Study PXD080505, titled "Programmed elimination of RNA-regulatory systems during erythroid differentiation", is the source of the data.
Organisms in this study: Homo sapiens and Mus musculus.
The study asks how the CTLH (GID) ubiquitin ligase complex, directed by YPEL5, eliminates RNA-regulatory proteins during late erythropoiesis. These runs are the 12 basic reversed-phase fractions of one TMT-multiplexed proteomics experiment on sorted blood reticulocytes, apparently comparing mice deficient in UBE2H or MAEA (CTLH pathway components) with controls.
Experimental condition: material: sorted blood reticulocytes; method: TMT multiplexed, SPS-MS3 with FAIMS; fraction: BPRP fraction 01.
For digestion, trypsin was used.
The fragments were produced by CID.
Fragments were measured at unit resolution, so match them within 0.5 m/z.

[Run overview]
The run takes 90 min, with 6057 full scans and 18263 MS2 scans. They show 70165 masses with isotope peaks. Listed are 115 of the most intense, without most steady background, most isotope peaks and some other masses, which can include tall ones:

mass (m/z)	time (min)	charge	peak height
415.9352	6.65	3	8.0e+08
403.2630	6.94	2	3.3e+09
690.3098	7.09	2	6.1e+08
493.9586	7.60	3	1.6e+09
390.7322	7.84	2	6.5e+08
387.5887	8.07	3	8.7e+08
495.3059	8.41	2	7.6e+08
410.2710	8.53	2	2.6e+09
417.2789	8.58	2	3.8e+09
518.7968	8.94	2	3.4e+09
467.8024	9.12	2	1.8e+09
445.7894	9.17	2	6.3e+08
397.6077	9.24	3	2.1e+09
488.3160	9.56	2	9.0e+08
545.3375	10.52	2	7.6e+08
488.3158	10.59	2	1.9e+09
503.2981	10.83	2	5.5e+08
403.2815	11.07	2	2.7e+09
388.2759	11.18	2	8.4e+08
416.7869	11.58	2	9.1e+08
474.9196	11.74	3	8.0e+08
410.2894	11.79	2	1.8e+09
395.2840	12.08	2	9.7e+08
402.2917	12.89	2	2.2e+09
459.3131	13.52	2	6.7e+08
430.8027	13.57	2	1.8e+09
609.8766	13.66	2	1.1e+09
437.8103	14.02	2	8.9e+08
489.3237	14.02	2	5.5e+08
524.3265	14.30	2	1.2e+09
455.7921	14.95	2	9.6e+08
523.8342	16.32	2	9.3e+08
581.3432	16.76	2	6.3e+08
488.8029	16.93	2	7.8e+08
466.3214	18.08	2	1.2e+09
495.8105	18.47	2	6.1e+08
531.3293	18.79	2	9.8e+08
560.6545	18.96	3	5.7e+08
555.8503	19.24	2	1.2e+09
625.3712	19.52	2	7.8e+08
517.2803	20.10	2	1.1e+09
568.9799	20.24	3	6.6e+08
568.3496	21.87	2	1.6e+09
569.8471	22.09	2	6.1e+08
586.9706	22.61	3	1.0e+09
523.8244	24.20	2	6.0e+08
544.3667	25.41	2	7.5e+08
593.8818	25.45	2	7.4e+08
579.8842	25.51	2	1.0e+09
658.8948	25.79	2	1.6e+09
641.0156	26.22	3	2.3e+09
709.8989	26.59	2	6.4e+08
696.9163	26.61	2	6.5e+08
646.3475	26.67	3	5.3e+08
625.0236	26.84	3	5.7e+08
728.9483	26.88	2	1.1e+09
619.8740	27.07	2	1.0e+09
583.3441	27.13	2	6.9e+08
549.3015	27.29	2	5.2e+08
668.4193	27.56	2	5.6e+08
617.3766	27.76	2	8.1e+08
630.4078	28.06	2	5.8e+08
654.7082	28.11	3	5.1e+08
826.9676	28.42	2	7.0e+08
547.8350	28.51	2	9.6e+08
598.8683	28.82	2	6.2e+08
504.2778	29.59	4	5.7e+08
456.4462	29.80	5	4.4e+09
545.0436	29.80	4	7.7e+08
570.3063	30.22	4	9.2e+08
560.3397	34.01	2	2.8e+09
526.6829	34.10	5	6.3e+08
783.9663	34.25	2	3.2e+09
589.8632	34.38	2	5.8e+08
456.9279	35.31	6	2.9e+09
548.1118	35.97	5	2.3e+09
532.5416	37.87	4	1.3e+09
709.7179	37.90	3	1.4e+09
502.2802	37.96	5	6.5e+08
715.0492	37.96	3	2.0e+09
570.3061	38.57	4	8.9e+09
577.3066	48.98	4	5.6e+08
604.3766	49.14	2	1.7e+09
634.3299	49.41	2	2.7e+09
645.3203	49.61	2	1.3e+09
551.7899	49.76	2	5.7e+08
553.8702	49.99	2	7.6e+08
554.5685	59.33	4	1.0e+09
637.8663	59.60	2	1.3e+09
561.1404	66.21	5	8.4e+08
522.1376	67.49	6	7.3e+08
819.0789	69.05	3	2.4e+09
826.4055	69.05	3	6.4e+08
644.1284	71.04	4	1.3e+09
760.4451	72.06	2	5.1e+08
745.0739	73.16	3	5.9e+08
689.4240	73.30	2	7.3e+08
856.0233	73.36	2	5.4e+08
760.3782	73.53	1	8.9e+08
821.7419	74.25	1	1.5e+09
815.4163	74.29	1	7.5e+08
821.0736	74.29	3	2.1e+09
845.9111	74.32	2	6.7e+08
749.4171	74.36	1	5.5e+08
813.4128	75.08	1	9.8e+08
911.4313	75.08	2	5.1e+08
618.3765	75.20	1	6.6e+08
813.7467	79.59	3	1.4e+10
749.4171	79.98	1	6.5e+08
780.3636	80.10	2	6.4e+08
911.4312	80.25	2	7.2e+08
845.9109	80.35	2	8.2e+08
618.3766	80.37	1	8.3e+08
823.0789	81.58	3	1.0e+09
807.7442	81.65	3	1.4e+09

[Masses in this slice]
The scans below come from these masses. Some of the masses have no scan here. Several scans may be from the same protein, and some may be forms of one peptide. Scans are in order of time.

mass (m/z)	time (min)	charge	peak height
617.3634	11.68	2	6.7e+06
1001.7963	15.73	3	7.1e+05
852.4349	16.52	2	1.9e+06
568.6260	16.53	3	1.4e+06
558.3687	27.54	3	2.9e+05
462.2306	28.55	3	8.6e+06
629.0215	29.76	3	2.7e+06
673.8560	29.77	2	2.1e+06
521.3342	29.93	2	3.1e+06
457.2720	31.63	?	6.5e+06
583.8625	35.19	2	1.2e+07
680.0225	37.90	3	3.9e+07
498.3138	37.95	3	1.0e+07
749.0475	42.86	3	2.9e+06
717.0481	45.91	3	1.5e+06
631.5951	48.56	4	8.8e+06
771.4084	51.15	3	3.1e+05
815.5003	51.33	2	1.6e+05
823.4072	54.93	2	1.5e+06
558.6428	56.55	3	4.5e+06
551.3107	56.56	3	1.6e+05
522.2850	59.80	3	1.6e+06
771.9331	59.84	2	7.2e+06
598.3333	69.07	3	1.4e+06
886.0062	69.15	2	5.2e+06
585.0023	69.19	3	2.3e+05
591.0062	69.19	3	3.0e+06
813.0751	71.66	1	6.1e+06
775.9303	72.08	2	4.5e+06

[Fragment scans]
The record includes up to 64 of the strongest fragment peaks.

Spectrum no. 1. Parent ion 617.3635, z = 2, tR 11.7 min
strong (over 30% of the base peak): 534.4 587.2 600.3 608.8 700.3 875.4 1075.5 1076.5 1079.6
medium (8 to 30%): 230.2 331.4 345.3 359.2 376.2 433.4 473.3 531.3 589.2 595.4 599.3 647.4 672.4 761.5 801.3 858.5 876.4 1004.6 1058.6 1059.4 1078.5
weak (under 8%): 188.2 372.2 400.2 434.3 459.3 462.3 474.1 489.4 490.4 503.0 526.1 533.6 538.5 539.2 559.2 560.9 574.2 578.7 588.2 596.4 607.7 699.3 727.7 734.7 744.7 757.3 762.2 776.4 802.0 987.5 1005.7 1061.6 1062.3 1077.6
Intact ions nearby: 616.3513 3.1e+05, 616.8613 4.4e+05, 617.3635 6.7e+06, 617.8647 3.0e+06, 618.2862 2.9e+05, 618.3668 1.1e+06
Proposed peptides:
- (tmt)-ENNITGK(tmt), probability 90%
- (tmt)-ENNLTGK(tmt), probability 10%
Protein: Mitogen-activated protein kinase kinase kinase 20 (Map3k20, Q9ESL4) (or a close relative)
Explained peaks, taking the likeliest candidate: precursor-H2O^2 = 608.8, y3 = 534.4, b3 = 587.2, y6 = 875.4, b4 = 700.3, b1 = 359.2, y2 = 433.4, y1 = 376.2, y4 = 647.4, a4 = 672.4, a1 = 331.4, y5 = 761.5, b5 = 801.3, b2 = 473.3, b6 or y6-NH3 = 858.5, y6+i = 876.4, b3+i = 588.2, a3 = 559.2, y2+i = 434.3, b2+i = 474.1

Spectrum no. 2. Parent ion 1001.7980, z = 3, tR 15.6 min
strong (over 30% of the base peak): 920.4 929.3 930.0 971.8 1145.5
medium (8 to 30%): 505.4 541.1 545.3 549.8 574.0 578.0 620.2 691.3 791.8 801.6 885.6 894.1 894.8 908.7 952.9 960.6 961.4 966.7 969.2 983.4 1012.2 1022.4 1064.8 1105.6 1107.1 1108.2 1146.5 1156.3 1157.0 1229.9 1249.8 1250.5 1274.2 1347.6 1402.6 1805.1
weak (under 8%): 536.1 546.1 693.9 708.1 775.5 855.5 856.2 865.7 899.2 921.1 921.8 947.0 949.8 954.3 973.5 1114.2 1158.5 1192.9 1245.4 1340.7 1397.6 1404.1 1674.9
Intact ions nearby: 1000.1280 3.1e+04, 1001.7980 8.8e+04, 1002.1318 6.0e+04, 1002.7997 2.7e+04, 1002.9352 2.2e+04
Proposed peptides:
- (tmt)-EADTEAN(deam)HTESGQEGAPEEVADEK(tmt) selected as M+1, probability 70%
Protein: Condensin complex subunit 2 (Ncaph, Q8C156), if the peptide is right
Explained peaks: y8 = 1145.5, b16^2 = 929.3, b16-H2O^2 = 920.4, y2 = 505.4, y8+i = 1146.5, b19^2 = 1107.1, b15^2 or y15-NH3^2 = 894.1, b3 = 545.3, b22^2 = 1249.8, y11 = 1402.6, b20^2 = 1157.0, y4 = 691.3, b7 = 961.4, y19-H2O^2 = 1105.6, b13-H2O^2 = 791.8, y21^2 = 1229.9, y16^2 = 952.9, y3 = 620.2, b8^2 = 549.8, b3+i = 546.1, b5 = 775.5, b14^2 = 865.7, y14 = 1674.9, b11-H2O = 1397.6

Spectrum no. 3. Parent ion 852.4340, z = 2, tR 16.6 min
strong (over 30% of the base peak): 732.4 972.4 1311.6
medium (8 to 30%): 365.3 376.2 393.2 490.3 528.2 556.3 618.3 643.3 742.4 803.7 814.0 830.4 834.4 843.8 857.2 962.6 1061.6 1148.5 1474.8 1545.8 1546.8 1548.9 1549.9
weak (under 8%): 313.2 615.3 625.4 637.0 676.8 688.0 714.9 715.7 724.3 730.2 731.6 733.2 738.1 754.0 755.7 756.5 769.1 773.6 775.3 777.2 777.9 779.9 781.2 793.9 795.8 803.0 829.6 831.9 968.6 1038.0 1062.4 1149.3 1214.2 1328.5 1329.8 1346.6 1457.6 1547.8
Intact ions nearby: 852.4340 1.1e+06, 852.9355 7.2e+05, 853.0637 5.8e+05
Proposed peptides:
- (tmt)-YYSVDDNQNK(tmt), probability 99%
Protein: Nuclear receptor coactivator 7 (Ncoa7, Q6DFV7)
Explained peaks: y4 = 732.4, b6 = 972.4, y9 = 1311.6, b3 = 643.3, b1 = 393.2, y6 = 962.6, y8 = 1148.5, b2 = 556.3, y5-NH3 = 830.4, b4 = 742.4, y1 = 376.2, a1 = 365.3, y3 = 618.3, a2 = 528.2, y2 = 490.3, y7 = 1061.6, y4+i = 733.2, a3 = 615.3, y7+i = 1062.4, b3-H2O = 625.4, b9 = 1328.5, b4-H2O = 724.3

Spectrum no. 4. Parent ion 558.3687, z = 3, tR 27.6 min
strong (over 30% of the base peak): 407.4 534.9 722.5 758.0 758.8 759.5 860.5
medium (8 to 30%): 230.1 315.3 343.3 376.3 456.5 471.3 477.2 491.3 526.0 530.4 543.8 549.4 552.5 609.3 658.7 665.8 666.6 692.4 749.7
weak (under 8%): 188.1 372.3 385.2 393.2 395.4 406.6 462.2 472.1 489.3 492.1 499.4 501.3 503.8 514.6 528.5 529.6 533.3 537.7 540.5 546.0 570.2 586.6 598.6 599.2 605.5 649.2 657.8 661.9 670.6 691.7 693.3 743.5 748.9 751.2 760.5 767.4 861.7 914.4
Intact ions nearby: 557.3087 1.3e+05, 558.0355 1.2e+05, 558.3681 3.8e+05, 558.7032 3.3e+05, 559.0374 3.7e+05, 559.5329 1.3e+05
Proposed peptides:
- (tmt)-LLK(tmt)PASAGTK(tmt), probability 99%
Protein: ATPase family gene 2 protein homolog A (Afg2a, Q3UMC0)
Explained peaks: b3^2 = 407.4, y7 = 860.5, b6^2 = 534.9, y9^2 = 665.8, y2 = 477.2, y5 = 692.4, b6-H2O^2 = 526.0, y1 = 376.3, b5^2 = 491.3, precursor-H2O^3 = 552.5, b1 = 343.3, a1 = 315.3, y8^2 = 609.3, y5+i = 693.3, y4 = 605.5, y7+i = 861.7

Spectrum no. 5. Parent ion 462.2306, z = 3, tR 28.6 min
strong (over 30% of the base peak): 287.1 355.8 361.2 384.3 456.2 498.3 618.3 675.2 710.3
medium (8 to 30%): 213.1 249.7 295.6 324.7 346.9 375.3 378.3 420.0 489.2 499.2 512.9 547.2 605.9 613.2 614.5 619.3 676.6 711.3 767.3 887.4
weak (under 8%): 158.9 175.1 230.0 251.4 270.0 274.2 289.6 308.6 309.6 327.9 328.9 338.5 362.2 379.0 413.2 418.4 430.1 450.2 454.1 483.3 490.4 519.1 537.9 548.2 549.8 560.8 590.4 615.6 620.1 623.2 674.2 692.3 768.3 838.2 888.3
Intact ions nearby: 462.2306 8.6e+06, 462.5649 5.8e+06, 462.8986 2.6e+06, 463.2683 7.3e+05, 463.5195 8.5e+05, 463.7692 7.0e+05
Proposed peptides:
- (tmt)-MWAGPDHWR, probability 99%
Protein: Condensin complex subunit 2 (Ncaph, Q8C156)
Explained peaks: y6^2 = 384.3, y5^2 = 355.8, b4 = 675.2, b3 = 618.3, y2 or b1 = 361.2, y3 = 498.3, y5 = 710.3, precursor-H2O^3 = 456.2, y6 = 767.3, b2 = 547.2, y7^2 = 420.0, y4 = 613.2, y3+i = 499.2, y5-H2O^2 = 346.9, y8^2 or b7^2 = 512.9, b3+i = 619.3, y5+i = 711.3, y3^2 = 249.7, b6 = 887.4, y6-H2O^2 = 375.3, b8^2 = 605.9, b2+i = 548.2, a3 = 590.4, y1 = 175.1, y6+i = 768.3, b6+i = 888.3, y5-H2O = 692.3

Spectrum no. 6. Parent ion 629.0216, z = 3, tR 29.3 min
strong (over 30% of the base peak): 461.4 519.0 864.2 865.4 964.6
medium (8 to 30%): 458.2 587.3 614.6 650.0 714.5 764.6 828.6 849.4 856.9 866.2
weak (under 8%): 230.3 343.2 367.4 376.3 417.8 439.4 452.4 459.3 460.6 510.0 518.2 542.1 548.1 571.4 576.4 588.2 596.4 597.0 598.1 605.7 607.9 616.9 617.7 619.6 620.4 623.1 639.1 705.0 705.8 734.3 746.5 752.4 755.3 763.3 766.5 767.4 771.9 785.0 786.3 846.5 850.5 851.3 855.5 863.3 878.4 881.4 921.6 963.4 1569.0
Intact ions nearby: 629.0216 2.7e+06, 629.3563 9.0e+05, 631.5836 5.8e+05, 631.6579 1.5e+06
Proposed peptides:
- (tmt)-LDEFDDSTK(tmt)K(tmt), probability 99%
Protein: Protein zwilch homolog (Zwilch, Q8R060)
Explained peaks: y4^2 = 461.4, y5^2 = 519.0, y8^2 = 714.5, b5 = 849.4, b2 = 458.2, b3 = 587.3, y7^2 = 650.0, y9^2 = 771.9, b9^2 = 755.3, y6^2 = 576.4, precursor-H2O^3 = 623.1, y1 = 376.3, b5+i = 850.5, y4 = 921.6, b2+i = 459.3, y2^2 = 367.4, b3+i = 588.2, b1 = 343.2

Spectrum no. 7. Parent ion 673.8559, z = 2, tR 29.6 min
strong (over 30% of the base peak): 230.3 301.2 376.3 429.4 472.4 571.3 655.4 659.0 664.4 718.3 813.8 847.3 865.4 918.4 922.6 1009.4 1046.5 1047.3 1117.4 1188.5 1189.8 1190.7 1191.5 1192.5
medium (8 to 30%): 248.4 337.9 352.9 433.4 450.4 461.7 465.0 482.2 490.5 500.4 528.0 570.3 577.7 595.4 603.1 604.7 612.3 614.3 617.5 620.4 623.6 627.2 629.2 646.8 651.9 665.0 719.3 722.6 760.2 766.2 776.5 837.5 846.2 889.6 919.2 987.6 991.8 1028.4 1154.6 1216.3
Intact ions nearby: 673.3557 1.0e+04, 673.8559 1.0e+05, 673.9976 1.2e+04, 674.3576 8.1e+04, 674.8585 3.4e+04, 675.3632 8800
Proposed peptides:
- (tmt)-AQAAFFGSYR, probability 99%
Protein: DENN domain-containing protein 1A (Dennd1a, Q8K382)
Explained peaks: b5 = 718.3, y8 = 918.4, b4 = 571.3, y7 = 847.3, b2 = 429.4, b6 = 865.4, y9 = 1046.5, b7 = 922.6, a3 = 472.4, b8 = 1009.4, b1 = 301.2, y5-NH3 = 612.3, precursor-H2O^2 = 665.0, b5+i = 719.3, y6 = 776.5, y5 = 629.2, y9-H2O = 1028.4, y4 or b3-H2O = 482.2, b9-H2O = 1154.6, y8+i = 919.2, y2 = 337.9, b3 = 500.4

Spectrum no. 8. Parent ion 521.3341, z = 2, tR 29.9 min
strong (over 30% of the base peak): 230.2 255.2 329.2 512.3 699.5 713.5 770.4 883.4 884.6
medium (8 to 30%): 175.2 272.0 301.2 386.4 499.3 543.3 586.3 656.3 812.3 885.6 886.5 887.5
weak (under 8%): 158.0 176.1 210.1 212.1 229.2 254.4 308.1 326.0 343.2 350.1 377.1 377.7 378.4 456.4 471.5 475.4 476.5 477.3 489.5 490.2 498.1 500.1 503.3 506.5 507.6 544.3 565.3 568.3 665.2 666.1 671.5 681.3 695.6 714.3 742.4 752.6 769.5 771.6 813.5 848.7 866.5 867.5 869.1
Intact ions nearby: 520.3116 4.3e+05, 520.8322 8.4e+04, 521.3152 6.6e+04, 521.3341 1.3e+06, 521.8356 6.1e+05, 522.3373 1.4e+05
Proposed peptides:
- (tmt)-VGLSLAPR, probability 99%
Protein: F-box only protein 42 (Fbxo42, Q6PDJ6)
Explained peaks: b6 = 770.4, y7 = 713.5, b5 = 699.5, precursor-H2O^2 = 512.3, b1 = 329.2, b4 = 586.3, a1 = 301.2, b3 = 499.3, y5 = 543.3, b2 = 386.4, y6 = 656.3, y2 = 272.0, y1 = 175.2, y4 = 456.4, b5-H2O = 681.3, a5 = 671.5, b4-H2O = 568.3, y3 = 343.2, b6+i = 771.6, y1-NH3 = 158.0, b3+i = 500.1, a3 = 471.5, y5+i = 544.3

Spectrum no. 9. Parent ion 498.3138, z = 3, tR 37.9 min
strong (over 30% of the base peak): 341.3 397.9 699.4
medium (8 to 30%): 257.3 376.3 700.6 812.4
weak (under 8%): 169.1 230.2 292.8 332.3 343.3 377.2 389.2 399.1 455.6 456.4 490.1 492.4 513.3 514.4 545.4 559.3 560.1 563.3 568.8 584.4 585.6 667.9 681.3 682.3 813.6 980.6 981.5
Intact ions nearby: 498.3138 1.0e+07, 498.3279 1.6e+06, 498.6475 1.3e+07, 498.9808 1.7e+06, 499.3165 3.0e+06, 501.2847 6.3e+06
Proposed peptides:
- (tmt)-LLQDLPAHK(tmt), probability 99%
Protein: T-cell-specific guanine nucleotide triphosphate-binding protein 1 (Tgtp1, Q62293)
Explained peaks: y5^2 = 397.9, b4 = 699.4, y4^2 = 341.3, b4+i = 700.6, y2^2 = 257.3, b5 = 812.4, y1 = 376.3, y2 = 513.3, b5+i = 813.6, precursor-H2O^3 = 492.4, b8^2 = 559.3, b2 = 456.4, b7 = 980.6, y1+i = 377.2, y2+i = 514.4

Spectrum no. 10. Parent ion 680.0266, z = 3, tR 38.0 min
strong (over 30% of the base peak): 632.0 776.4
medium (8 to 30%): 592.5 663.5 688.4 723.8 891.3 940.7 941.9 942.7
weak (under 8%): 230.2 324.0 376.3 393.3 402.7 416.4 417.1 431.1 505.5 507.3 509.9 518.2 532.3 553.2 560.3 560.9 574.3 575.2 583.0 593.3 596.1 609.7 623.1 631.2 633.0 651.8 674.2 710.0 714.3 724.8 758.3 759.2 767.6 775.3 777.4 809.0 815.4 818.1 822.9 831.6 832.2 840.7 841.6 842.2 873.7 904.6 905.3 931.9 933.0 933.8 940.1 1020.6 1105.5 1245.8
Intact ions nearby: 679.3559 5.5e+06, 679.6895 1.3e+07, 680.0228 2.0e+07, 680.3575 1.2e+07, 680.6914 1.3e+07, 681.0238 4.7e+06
Proposed peptides:
- (tmt)-YRPGEWEDLASEK(tmt), probability 99%
Protein: Nuclear receptor coactivator 7 (Ncoa7, Q6DFV7)
Explained peaks: b8^2 = 632.0, y5 = 776.4, y3 = 592.5, y4 = 663.5, b10^2 = 723.8, b9^2 = 688.4, y6 = 891.3, b5-NH3 = 815.4, y1 = 376.3, y5+i = 777.4, y2 = 505.5, precursor-H2O^3 = 674.2, y3+i = 593.3, b6^2 = 509.9, b11^2 = 767.6

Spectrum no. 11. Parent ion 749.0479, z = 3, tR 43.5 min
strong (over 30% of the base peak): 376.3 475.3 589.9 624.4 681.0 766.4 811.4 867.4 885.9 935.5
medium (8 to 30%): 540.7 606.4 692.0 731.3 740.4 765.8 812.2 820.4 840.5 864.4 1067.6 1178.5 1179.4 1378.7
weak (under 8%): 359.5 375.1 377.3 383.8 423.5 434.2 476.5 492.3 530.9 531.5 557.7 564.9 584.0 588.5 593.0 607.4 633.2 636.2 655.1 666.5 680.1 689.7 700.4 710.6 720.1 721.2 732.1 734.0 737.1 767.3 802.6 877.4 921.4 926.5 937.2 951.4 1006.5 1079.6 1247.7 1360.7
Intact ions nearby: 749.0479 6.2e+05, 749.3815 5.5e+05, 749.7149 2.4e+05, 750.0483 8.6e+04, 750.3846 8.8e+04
Proposed peptides:
- (tmt)-EEM(ox)TQSQVSITC(cam)MVK(tmt), probability 99%
Explained peaks: b14^2 = 935.5, b10-H2O^2 = 681.0, y1 = 376.3, y2 = 475.3, b8^2 = 589.9, y4 = 766.4, b12-H2O^2 = 811.4, b13^2 = 885.9, y5 = 867.4, b9-H2O^2 = 624.4, y3 = 606.4, b11^2 = 740.4, b10 = 1378.7, b11-H2O^2 = 731.3, b12^2 = 820.4, b5 = 864.4, y7 = 1067.6, b8 = 1178.5, b7^2 = 540.7, y5^2 = 434.2, b14-H2O^2 = 926.5, b7 = 1079.6, y3+i = 607.4, b6 = 951.4, y4^2 = 383.8, y4+i = 767.3, y2+i = 476.5, b10-H2O = 1360.7, y1+i = 377.3, y8^2 = 584.0

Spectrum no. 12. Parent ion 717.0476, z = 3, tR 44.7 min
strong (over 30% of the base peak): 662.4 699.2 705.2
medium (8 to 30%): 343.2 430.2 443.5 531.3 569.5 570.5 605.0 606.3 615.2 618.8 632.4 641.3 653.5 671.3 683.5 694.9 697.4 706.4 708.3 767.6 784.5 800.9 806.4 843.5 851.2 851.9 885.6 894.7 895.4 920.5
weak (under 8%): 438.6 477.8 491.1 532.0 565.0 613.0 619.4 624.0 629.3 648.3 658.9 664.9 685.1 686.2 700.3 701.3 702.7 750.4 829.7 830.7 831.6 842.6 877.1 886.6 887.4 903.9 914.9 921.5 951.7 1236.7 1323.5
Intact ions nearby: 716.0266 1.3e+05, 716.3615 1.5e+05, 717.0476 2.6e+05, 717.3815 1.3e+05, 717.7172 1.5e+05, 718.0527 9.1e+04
Proposed peptides:
- (tmt)-LQSLLTSQENSSTTSPAR, probability 99%
Protein: Complement component receptor 1-like protein (Cr1l, Q64735)
Explained peaks: y4 = 430.2, y3 or b1 = 343.2, b9^2 or y6-NH3 = 615.2, b6 = 885.6, b13-H2O^2 = 800.9, y6 = 632.4, b5 = 784.5, y13^2 = 683.5, y9 = 920.5, y8 = 806.4, y5 = 531.3, b6^2 or a2 = 443.5, b4 = 671.3, b9-H2O^2 = 606.3, b6+i = 886.6, y7-H2O = 701.3, b12-H2O^2 = 750.4, y9+i = 921.5

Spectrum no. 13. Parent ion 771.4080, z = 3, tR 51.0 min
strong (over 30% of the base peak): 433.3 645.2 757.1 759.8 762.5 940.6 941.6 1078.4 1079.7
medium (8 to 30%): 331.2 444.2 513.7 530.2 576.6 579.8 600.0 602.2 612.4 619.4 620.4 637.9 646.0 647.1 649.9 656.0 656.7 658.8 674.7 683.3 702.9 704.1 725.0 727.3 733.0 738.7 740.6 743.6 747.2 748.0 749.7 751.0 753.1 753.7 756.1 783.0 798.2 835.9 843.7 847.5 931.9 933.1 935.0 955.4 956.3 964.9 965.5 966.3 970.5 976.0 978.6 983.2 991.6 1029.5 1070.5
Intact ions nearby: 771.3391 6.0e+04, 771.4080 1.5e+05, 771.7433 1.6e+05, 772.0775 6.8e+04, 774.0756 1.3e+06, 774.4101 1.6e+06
Proposed peptides: no confident match

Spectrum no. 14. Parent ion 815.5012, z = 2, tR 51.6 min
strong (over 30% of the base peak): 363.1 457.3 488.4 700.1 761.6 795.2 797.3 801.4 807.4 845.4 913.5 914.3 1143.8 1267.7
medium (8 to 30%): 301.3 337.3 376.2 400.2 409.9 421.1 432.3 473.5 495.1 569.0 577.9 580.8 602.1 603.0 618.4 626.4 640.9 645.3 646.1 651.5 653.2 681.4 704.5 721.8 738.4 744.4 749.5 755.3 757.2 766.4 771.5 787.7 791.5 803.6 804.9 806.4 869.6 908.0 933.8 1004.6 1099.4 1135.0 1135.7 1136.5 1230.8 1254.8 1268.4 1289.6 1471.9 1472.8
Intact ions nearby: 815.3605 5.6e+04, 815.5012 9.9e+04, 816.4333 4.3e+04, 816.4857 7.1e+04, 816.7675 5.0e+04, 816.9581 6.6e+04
Proposed peptides:
- (tmt)-AVLLNEGGLSAK(tmt), probability 90%
Protein: Arachidonate 12-lipoxygenase, 12R-type (ALOX12B, O75342, Homo sapiens)
Explained peaks: precursor-NH3^2 = 807.4, y6 = 761.6, precursor-H2O^2 = 806.4, y10 = 1230.8, y8 = 1004.6, y6-NH3 = 744.4, b1 = 301.3, y1 = 376.2, b11 = 1254.8, b2 = 400.2, b6 = 869.6, b4 = 626.4, y5 = 704.5

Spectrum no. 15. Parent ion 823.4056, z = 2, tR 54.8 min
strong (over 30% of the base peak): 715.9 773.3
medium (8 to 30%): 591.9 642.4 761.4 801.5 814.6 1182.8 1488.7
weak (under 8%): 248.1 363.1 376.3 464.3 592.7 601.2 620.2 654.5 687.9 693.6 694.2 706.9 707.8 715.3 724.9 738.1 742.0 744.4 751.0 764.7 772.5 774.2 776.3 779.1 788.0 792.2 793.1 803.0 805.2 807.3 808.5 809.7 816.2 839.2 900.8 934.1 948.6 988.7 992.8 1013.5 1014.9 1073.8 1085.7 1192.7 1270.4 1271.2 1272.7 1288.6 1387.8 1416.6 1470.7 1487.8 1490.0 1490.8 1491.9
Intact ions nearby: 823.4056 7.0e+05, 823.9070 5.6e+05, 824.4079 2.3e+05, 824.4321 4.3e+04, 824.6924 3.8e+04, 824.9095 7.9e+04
Proposed peptides: no peptide assigned

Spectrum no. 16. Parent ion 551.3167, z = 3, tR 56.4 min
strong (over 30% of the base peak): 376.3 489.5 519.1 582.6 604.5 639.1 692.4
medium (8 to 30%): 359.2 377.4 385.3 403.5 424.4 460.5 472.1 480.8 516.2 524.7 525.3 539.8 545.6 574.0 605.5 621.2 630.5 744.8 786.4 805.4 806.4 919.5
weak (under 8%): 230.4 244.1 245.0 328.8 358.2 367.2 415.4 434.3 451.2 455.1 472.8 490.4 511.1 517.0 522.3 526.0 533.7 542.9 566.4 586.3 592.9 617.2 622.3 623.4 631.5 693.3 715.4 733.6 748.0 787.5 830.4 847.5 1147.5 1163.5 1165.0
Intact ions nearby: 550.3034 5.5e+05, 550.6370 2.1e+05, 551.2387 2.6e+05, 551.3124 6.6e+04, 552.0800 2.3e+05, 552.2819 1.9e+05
Proposed peptides:
- (tmt)-DYIALNEDLK(tmt), probability 90%
- (tmt)-DYLALNEDLK(tmt), probability 10%
Protein: H-2 class I histocompatibility antigen, D-B alpha chain (H2-D1, P01899) (or a close relative)
Explained peaks, taking the likeliest candidate: y1 = 376.3, b9^2 = 639.1, y3 = 604.5, b8^2 = 582.6, y2 = 489.5, b4 = 692.4, b7^2 = 524.7, b5 = 805.4, b5^2 = 403.5, precursor-H2O^3 = 545.6, y5^2 = 424.4, b6^2 = 460.5, y1+i = 377.4, b3 = 621.2, b5+i = 806.4, y6^2 = 480.8, y3+i = 605.5, b6 = 919.5, y1-NH3 = 359.2, b4+i = 693.3, b8 = 1163.5, y4 = 733.6, y2+i = 490.4, y5 = 847.5, b3+i = 622.3, y4-H2O = 715.4, y4^2 = 367.2

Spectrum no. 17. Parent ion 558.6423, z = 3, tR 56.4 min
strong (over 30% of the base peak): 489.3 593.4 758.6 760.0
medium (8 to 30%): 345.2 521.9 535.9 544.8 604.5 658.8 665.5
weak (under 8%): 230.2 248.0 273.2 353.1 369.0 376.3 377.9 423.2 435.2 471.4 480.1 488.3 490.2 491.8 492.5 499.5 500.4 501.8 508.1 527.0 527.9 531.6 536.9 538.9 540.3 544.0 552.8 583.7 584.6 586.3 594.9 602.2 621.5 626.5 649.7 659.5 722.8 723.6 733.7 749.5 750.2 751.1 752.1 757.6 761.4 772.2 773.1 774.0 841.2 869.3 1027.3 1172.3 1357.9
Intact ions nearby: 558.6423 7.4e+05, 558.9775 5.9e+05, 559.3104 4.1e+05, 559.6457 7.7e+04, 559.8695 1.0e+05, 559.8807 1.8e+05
Proposed peptides:
- (tmt)-DYIALNEDLK(tmt) + a sodium ion in place of a proton (+21.982 Da) (site open), probability 45%
- (tmt)-DYLALNEDLK(tmt) with a sodium ion in place of a proton (+21.982 Da) (unlocalised), probability 45%
Protein: H-2 class I histocompatibility antigen, D-B alpha chain (H2-D1, P01899) (or a close relative)
Explained peaks, taking the likeliest candidate: a3 or b8^2 = 593.4, y2 = 489.3, y9^2 = 665.5, b1 = 345.2, y2-H2O = 471.4, y1 = 376.3, precursor-H2O^3 = 552.8, y6^2 = 491.8, b3 = 621.5, y5^2 = 435.2

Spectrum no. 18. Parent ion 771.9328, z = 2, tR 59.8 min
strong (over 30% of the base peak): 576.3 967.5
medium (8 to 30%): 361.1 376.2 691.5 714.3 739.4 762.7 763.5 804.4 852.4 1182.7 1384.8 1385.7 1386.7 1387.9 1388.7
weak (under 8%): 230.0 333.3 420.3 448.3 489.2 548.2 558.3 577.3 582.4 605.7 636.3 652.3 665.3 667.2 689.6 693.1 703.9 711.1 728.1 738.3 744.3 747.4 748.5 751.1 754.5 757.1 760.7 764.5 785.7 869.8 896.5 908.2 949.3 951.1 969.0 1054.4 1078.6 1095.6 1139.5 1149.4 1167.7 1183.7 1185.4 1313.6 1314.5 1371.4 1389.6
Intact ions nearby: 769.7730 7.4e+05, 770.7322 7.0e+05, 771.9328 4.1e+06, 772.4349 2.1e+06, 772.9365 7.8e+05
Proposed peptides:
- (tmt)-MSQYLDSLK(tmt), probability 99%
Protein: NADH-cytochrome b5 reductase 1 (Cyb5r1, Q9DB73)
Explained peaks: b3 or y3 = 576.3, y6 or b6 = 967.5, y8 = 1182.7, y4 = 691.5, y1 = 376.2, b4 = 739.4, y5 = 804.4, b5 = 852.4, b1 = 361.1, precursor-H2O^2 = 762.7, b7 = 1054.4, b8 = 1167.7, b2 = 448.3, y2 = 489.2, y7 = 1095.6, a1 = 333.3, a8 = 1139.5, b8-H2O = 1149.4, a2 = 420.3, y8+i = 1183.7, y7-NH3 = 1078.6

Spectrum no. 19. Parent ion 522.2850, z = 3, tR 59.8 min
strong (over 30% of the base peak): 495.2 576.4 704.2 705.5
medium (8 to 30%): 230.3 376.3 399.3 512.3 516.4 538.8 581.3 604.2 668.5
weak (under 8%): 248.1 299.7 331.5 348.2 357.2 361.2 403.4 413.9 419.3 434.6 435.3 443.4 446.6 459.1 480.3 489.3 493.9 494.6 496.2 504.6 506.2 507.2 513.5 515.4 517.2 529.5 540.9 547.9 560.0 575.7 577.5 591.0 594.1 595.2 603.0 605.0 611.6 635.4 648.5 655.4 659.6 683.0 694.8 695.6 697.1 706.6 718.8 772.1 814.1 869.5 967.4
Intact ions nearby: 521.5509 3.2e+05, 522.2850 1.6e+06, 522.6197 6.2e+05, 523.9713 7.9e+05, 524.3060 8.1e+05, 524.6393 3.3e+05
Proposed peptides: not identified

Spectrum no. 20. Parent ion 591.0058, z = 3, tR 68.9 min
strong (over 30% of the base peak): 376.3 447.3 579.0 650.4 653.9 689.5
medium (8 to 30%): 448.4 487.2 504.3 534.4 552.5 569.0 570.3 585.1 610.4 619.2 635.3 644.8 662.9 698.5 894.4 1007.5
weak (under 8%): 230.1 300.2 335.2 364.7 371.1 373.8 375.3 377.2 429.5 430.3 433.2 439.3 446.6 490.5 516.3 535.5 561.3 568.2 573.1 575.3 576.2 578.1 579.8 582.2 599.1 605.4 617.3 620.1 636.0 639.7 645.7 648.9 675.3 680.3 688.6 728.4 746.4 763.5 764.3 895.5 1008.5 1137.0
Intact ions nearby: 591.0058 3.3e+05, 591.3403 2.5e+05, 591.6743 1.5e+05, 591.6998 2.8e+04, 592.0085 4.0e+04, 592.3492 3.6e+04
Proposed peptides:
- (tmt)-SYGIPFIETSAK(tmt), probability 99%
Protein: GTPase KRas (Kras, P32883) (or a close relative)
Explained peaks: b10-H2O^2 = 653.9, b11-H2O^2 = 689.5, y2 = 447.3, y1 = 376.3, b4 = 650.4, b9^2 = 619.2, b8^2 = 569.0, precursor-H2O^3 = 585.1, y3 = 534.4, b10^2 = 662.9, y4 = 635.3, b9-H2O^2 = 610.4, y8-H2O^2 = 552.5, b7 = 1007.5, b11^2 = 698.5, b6 = 894.4, y2+i = 448.4, y8^2 = 561.3, y5 = 764.3, y5-H2O = 746.4, y1+i = 377.2, b6+i = 895.5, b7+i = 1008.5, y3-H2O = 516.3, y3+i = 535.5

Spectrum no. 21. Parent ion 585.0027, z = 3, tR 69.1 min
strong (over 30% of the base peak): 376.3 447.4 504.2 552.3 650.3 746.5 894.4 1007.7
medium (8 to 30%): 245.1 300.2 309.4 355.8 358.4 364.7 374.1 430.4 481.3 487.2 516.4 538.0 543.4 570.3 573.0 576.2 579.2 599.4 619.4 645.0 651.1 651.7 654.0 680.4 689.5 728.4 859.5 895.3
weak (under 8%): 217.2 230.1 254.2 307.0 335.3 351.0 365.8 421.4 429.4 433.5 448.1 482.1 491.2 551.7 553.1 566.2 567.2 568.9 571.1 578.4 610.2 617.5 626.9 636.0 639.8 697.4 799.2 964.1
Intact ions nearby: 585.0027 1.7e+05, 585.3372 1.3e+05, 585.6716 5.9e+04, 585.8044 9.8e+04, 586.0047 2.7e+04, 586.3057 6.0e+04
Against scan 20, this peptide measures about 18.01 Da lighter. Shared peaks include scan 20's b4, b6, b7, b8^2, b9^2, y1 and y2. Shifted by that mass, divided by the ion's charge: scan 20's b10^2 to 654.0, b11^2 to 689.5, y3 to 516.4, y4 to 617.5, y5 to 746.5.
Proposed peptides:
- (tmt)-SYGIPFIETS(-h2o)AK(tmt), probability 80%
- (tmt)-SYGIPFIET(-h2o)SAK(tmt), probability 5%
Protein: GTPase KRas (Kras, P32883) (or a close relative)
Explained peaks, taking the likeliest candidate: b4 = 650.3, y8^2 = 552.3, y5 = 746.5, b6 = 894.4, b7 = 1007.7, y1 = 376.3, y2 = 447.4, y7^2 or b7^2 = 504.2, y6^2 = 430.4, b10^2 = 654.0, y5-H2O = 728.4, b10-H2O^2 = 645.0, y8-H2O^2 = 543.4, y3 = 516.4, precursor-H2O^3 = 579.2, b9^2 = 619.4, y6 = 859.5, y4-H2O = 599.4, b11-H2O^2 = 680.4, b6+i = 895.3, y4^2 = 309.4, b11^2 = 689.5, y2-H2O = 429.4, y4 = 617.5, b8^2 = 568.9

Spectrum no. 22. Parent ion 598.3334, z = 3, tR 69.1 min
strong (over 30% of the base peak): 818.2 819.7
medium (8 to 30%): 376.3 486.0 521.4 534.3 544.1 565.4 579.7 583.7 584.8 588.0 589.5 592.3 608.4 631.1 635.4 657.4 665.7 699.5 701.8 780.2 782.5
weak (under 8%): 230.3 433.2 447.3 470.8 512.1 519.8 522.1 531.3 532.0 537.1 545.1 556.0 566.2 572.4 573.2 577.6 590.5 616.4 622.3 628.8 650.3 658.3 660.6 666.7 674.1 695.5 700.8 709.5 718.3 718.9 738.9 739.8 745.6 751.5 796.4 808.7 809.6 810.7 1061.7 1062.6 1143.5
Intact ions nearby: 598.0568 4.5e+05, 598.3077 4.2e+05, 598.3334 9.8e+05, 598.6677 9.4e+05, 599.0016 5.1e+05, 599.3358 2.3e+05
Proposed peptides:
- (tmt)-SYGIPFIETSAK(tmt) with a sodium ion in place of a proton (+21.982 Da) (unlocalised), probability 40%
Protein: GTPase KRas (Kras, P32883) (or a close relative), if the peptide is right
Explained peaks: precursor-H2O^3 = 592.3, b8^2 = 579.7, y1 = 376.3, y4 = 635.4, y10^2 = 657.4, y3 = 534.3, y2 = 447.3, b4 = 650.3, b10^2 = 674.1, y11^2 = 738.9, y8^2 = 572.4, b11^2 = 709.5, b3 = 537.1, y9^2 = 628.8, y8 = 1143.5

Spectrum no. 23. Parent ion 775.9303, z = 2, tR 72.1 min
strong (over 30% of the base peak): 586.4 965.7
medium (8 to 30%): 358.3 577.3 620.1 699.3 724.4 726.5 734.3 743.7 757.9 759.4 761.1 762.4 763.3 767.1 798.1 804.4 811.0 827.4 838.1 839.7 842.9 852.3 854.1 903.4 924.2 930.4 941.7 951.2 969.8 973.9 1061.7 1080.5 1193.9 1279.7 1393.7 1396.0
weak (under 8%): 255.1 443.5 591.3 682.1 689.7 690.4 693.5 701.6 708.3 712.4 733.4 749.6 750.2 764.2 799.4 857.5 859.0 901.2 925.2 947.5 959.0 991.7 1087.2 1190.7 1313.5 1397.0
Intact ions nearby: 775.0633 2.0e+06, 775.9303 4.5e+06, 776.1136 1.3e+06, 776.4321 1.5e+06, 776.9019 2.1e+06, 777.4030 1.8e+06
Proposed peptides:
- (tmt)-QIDLQFSFAPR, probability 99%
Protein: E3 ubiquitin-protein ligase ZNF598 (Znf598, Q80YR4)
Explained peaks: b3 = 586.4, y8 = 965.7, precursor-H2O^2 = 767.1, b5 = 827.4, y6 = 724.4, b7 = 1061.7, b9 = 1279.7, b4 = 699.3, y9 = 1080.5, y5 = 577.3, y7 = 852.3, b1 = 358.3, y8-H2O = 947.5, a2 = 443.5, b8-H2O = 1190.7, y2-NH3 = 255.1

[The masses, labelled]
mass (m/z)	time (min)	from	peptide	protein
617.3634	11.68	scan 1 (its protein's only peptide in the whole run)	(tmt)-ENNITGK(tmt)	Map3k20 (or a close relative) (rests on one peptide)
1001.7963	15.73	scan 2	(tmt)-EADTEAN(deam)HTESGQEGAPEEVADEK(tmt) selected as M+1 (uncertain)	Ncaph, if the peptide is right
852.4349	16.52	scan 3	(tmt)-YYSVDDNQNK(tmt)	Ncoa7
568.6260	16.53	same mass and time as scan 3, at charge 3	(tmt)-YYSVDDNQNK(tmt)	Ncoa7
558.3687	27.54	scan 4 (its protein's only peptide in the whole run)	(tmt)-LLK(tmt)PASAGTK(tmt)	Afg2a (rests on one peptide)
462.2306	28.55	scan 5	(tmt)-MWAGPDHWR	Ncaph
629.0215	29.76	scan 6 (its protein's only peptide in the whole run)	(tmt)-LDEFDDSTK(tmt)K(tmt)	Zwilch (rests on one peptide)
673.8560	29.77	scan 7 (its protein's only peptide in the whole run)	(tmt)-AQAAFFGSYR	Dennd1a (rests on one peptide)
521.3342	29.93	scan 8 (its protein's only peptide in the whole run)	(tmt)-VGLSLAPR	Fbxo42 (rests on one peptide)
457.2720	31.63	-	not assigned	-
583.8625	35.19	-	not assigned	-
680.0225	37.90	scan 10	(tmt)-YRPGEWEDLASEK(tmt)	Ncoa7
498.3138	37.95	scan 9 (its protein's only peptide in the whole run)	(tmt)-LLQDLPAHK(tmt)	Tgtp1 (rests on one peptide)
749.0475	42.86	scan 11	(tmt)-EEM(ox)TQSQVSITC(cam)MVK(tmt)	-
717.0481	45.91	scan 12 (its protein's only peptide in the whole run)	(tmt)-LQSLLTSQENSSTTSPAR	Cr1l (rests on one peptide)
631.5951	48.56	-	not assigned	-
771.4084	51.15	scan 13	not assigned	-
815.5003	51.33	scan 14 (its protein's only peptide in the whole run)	(tmt)-AVLLNEGGLSAK(tmt)	ALOX12B (rests on one peptide)
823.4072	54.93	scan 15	not assigned	-
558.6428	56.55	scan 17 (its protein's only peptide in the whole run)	(tmt)-DYIALNEDLK(tmt) plus a sodium ion in place of a proton (+21.982 Da), site not determined (I or L uncertain)	H2-D1 (or a close relative) (rests on one peptide)
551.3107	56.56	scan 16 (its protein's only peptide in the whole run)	(tmt)-DYIALNEDLK(tmt)	H2-D1 (or a close relative) (rests on one peptide)
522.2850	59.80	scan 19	not assigned	-
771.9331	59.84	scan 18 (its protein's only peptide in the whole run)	(tmt)-MSQYLDSLK(tmt)	Cyb5r1 (rests on one peptide)
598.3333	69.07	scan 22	(tmt)-SYGIPFIETSAK(tmt) + a sodium ion in place of a proton (+21.982 Da) (site open) (only a guess)	Kras (or a close relative), if the peptide is right
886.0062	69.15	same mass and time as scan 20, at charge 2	(tmt)-SYGIPFIETSAK(tmt)	Kras (or a close relative)
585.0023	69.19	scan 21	(tmt)-SYGIPFIETS(-h2o)AK(tmt) (site uncertain)	Kras (or a close relative)
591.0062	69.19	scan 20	(tmt)-SYGIPFIETSAK(tmt)	Kras (or a close relative)
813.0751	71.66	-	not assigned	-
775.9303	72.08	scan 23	(tmt)-QIDLQFSFAPR	Znf598

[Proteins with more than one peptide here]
- Scans 3 and 10: 2 peptides of Nuclear receptor coactivator 7 (Ncoa7, Q6DFV7). These scans cover residues 90-99 and 308-320 of its 943 residues.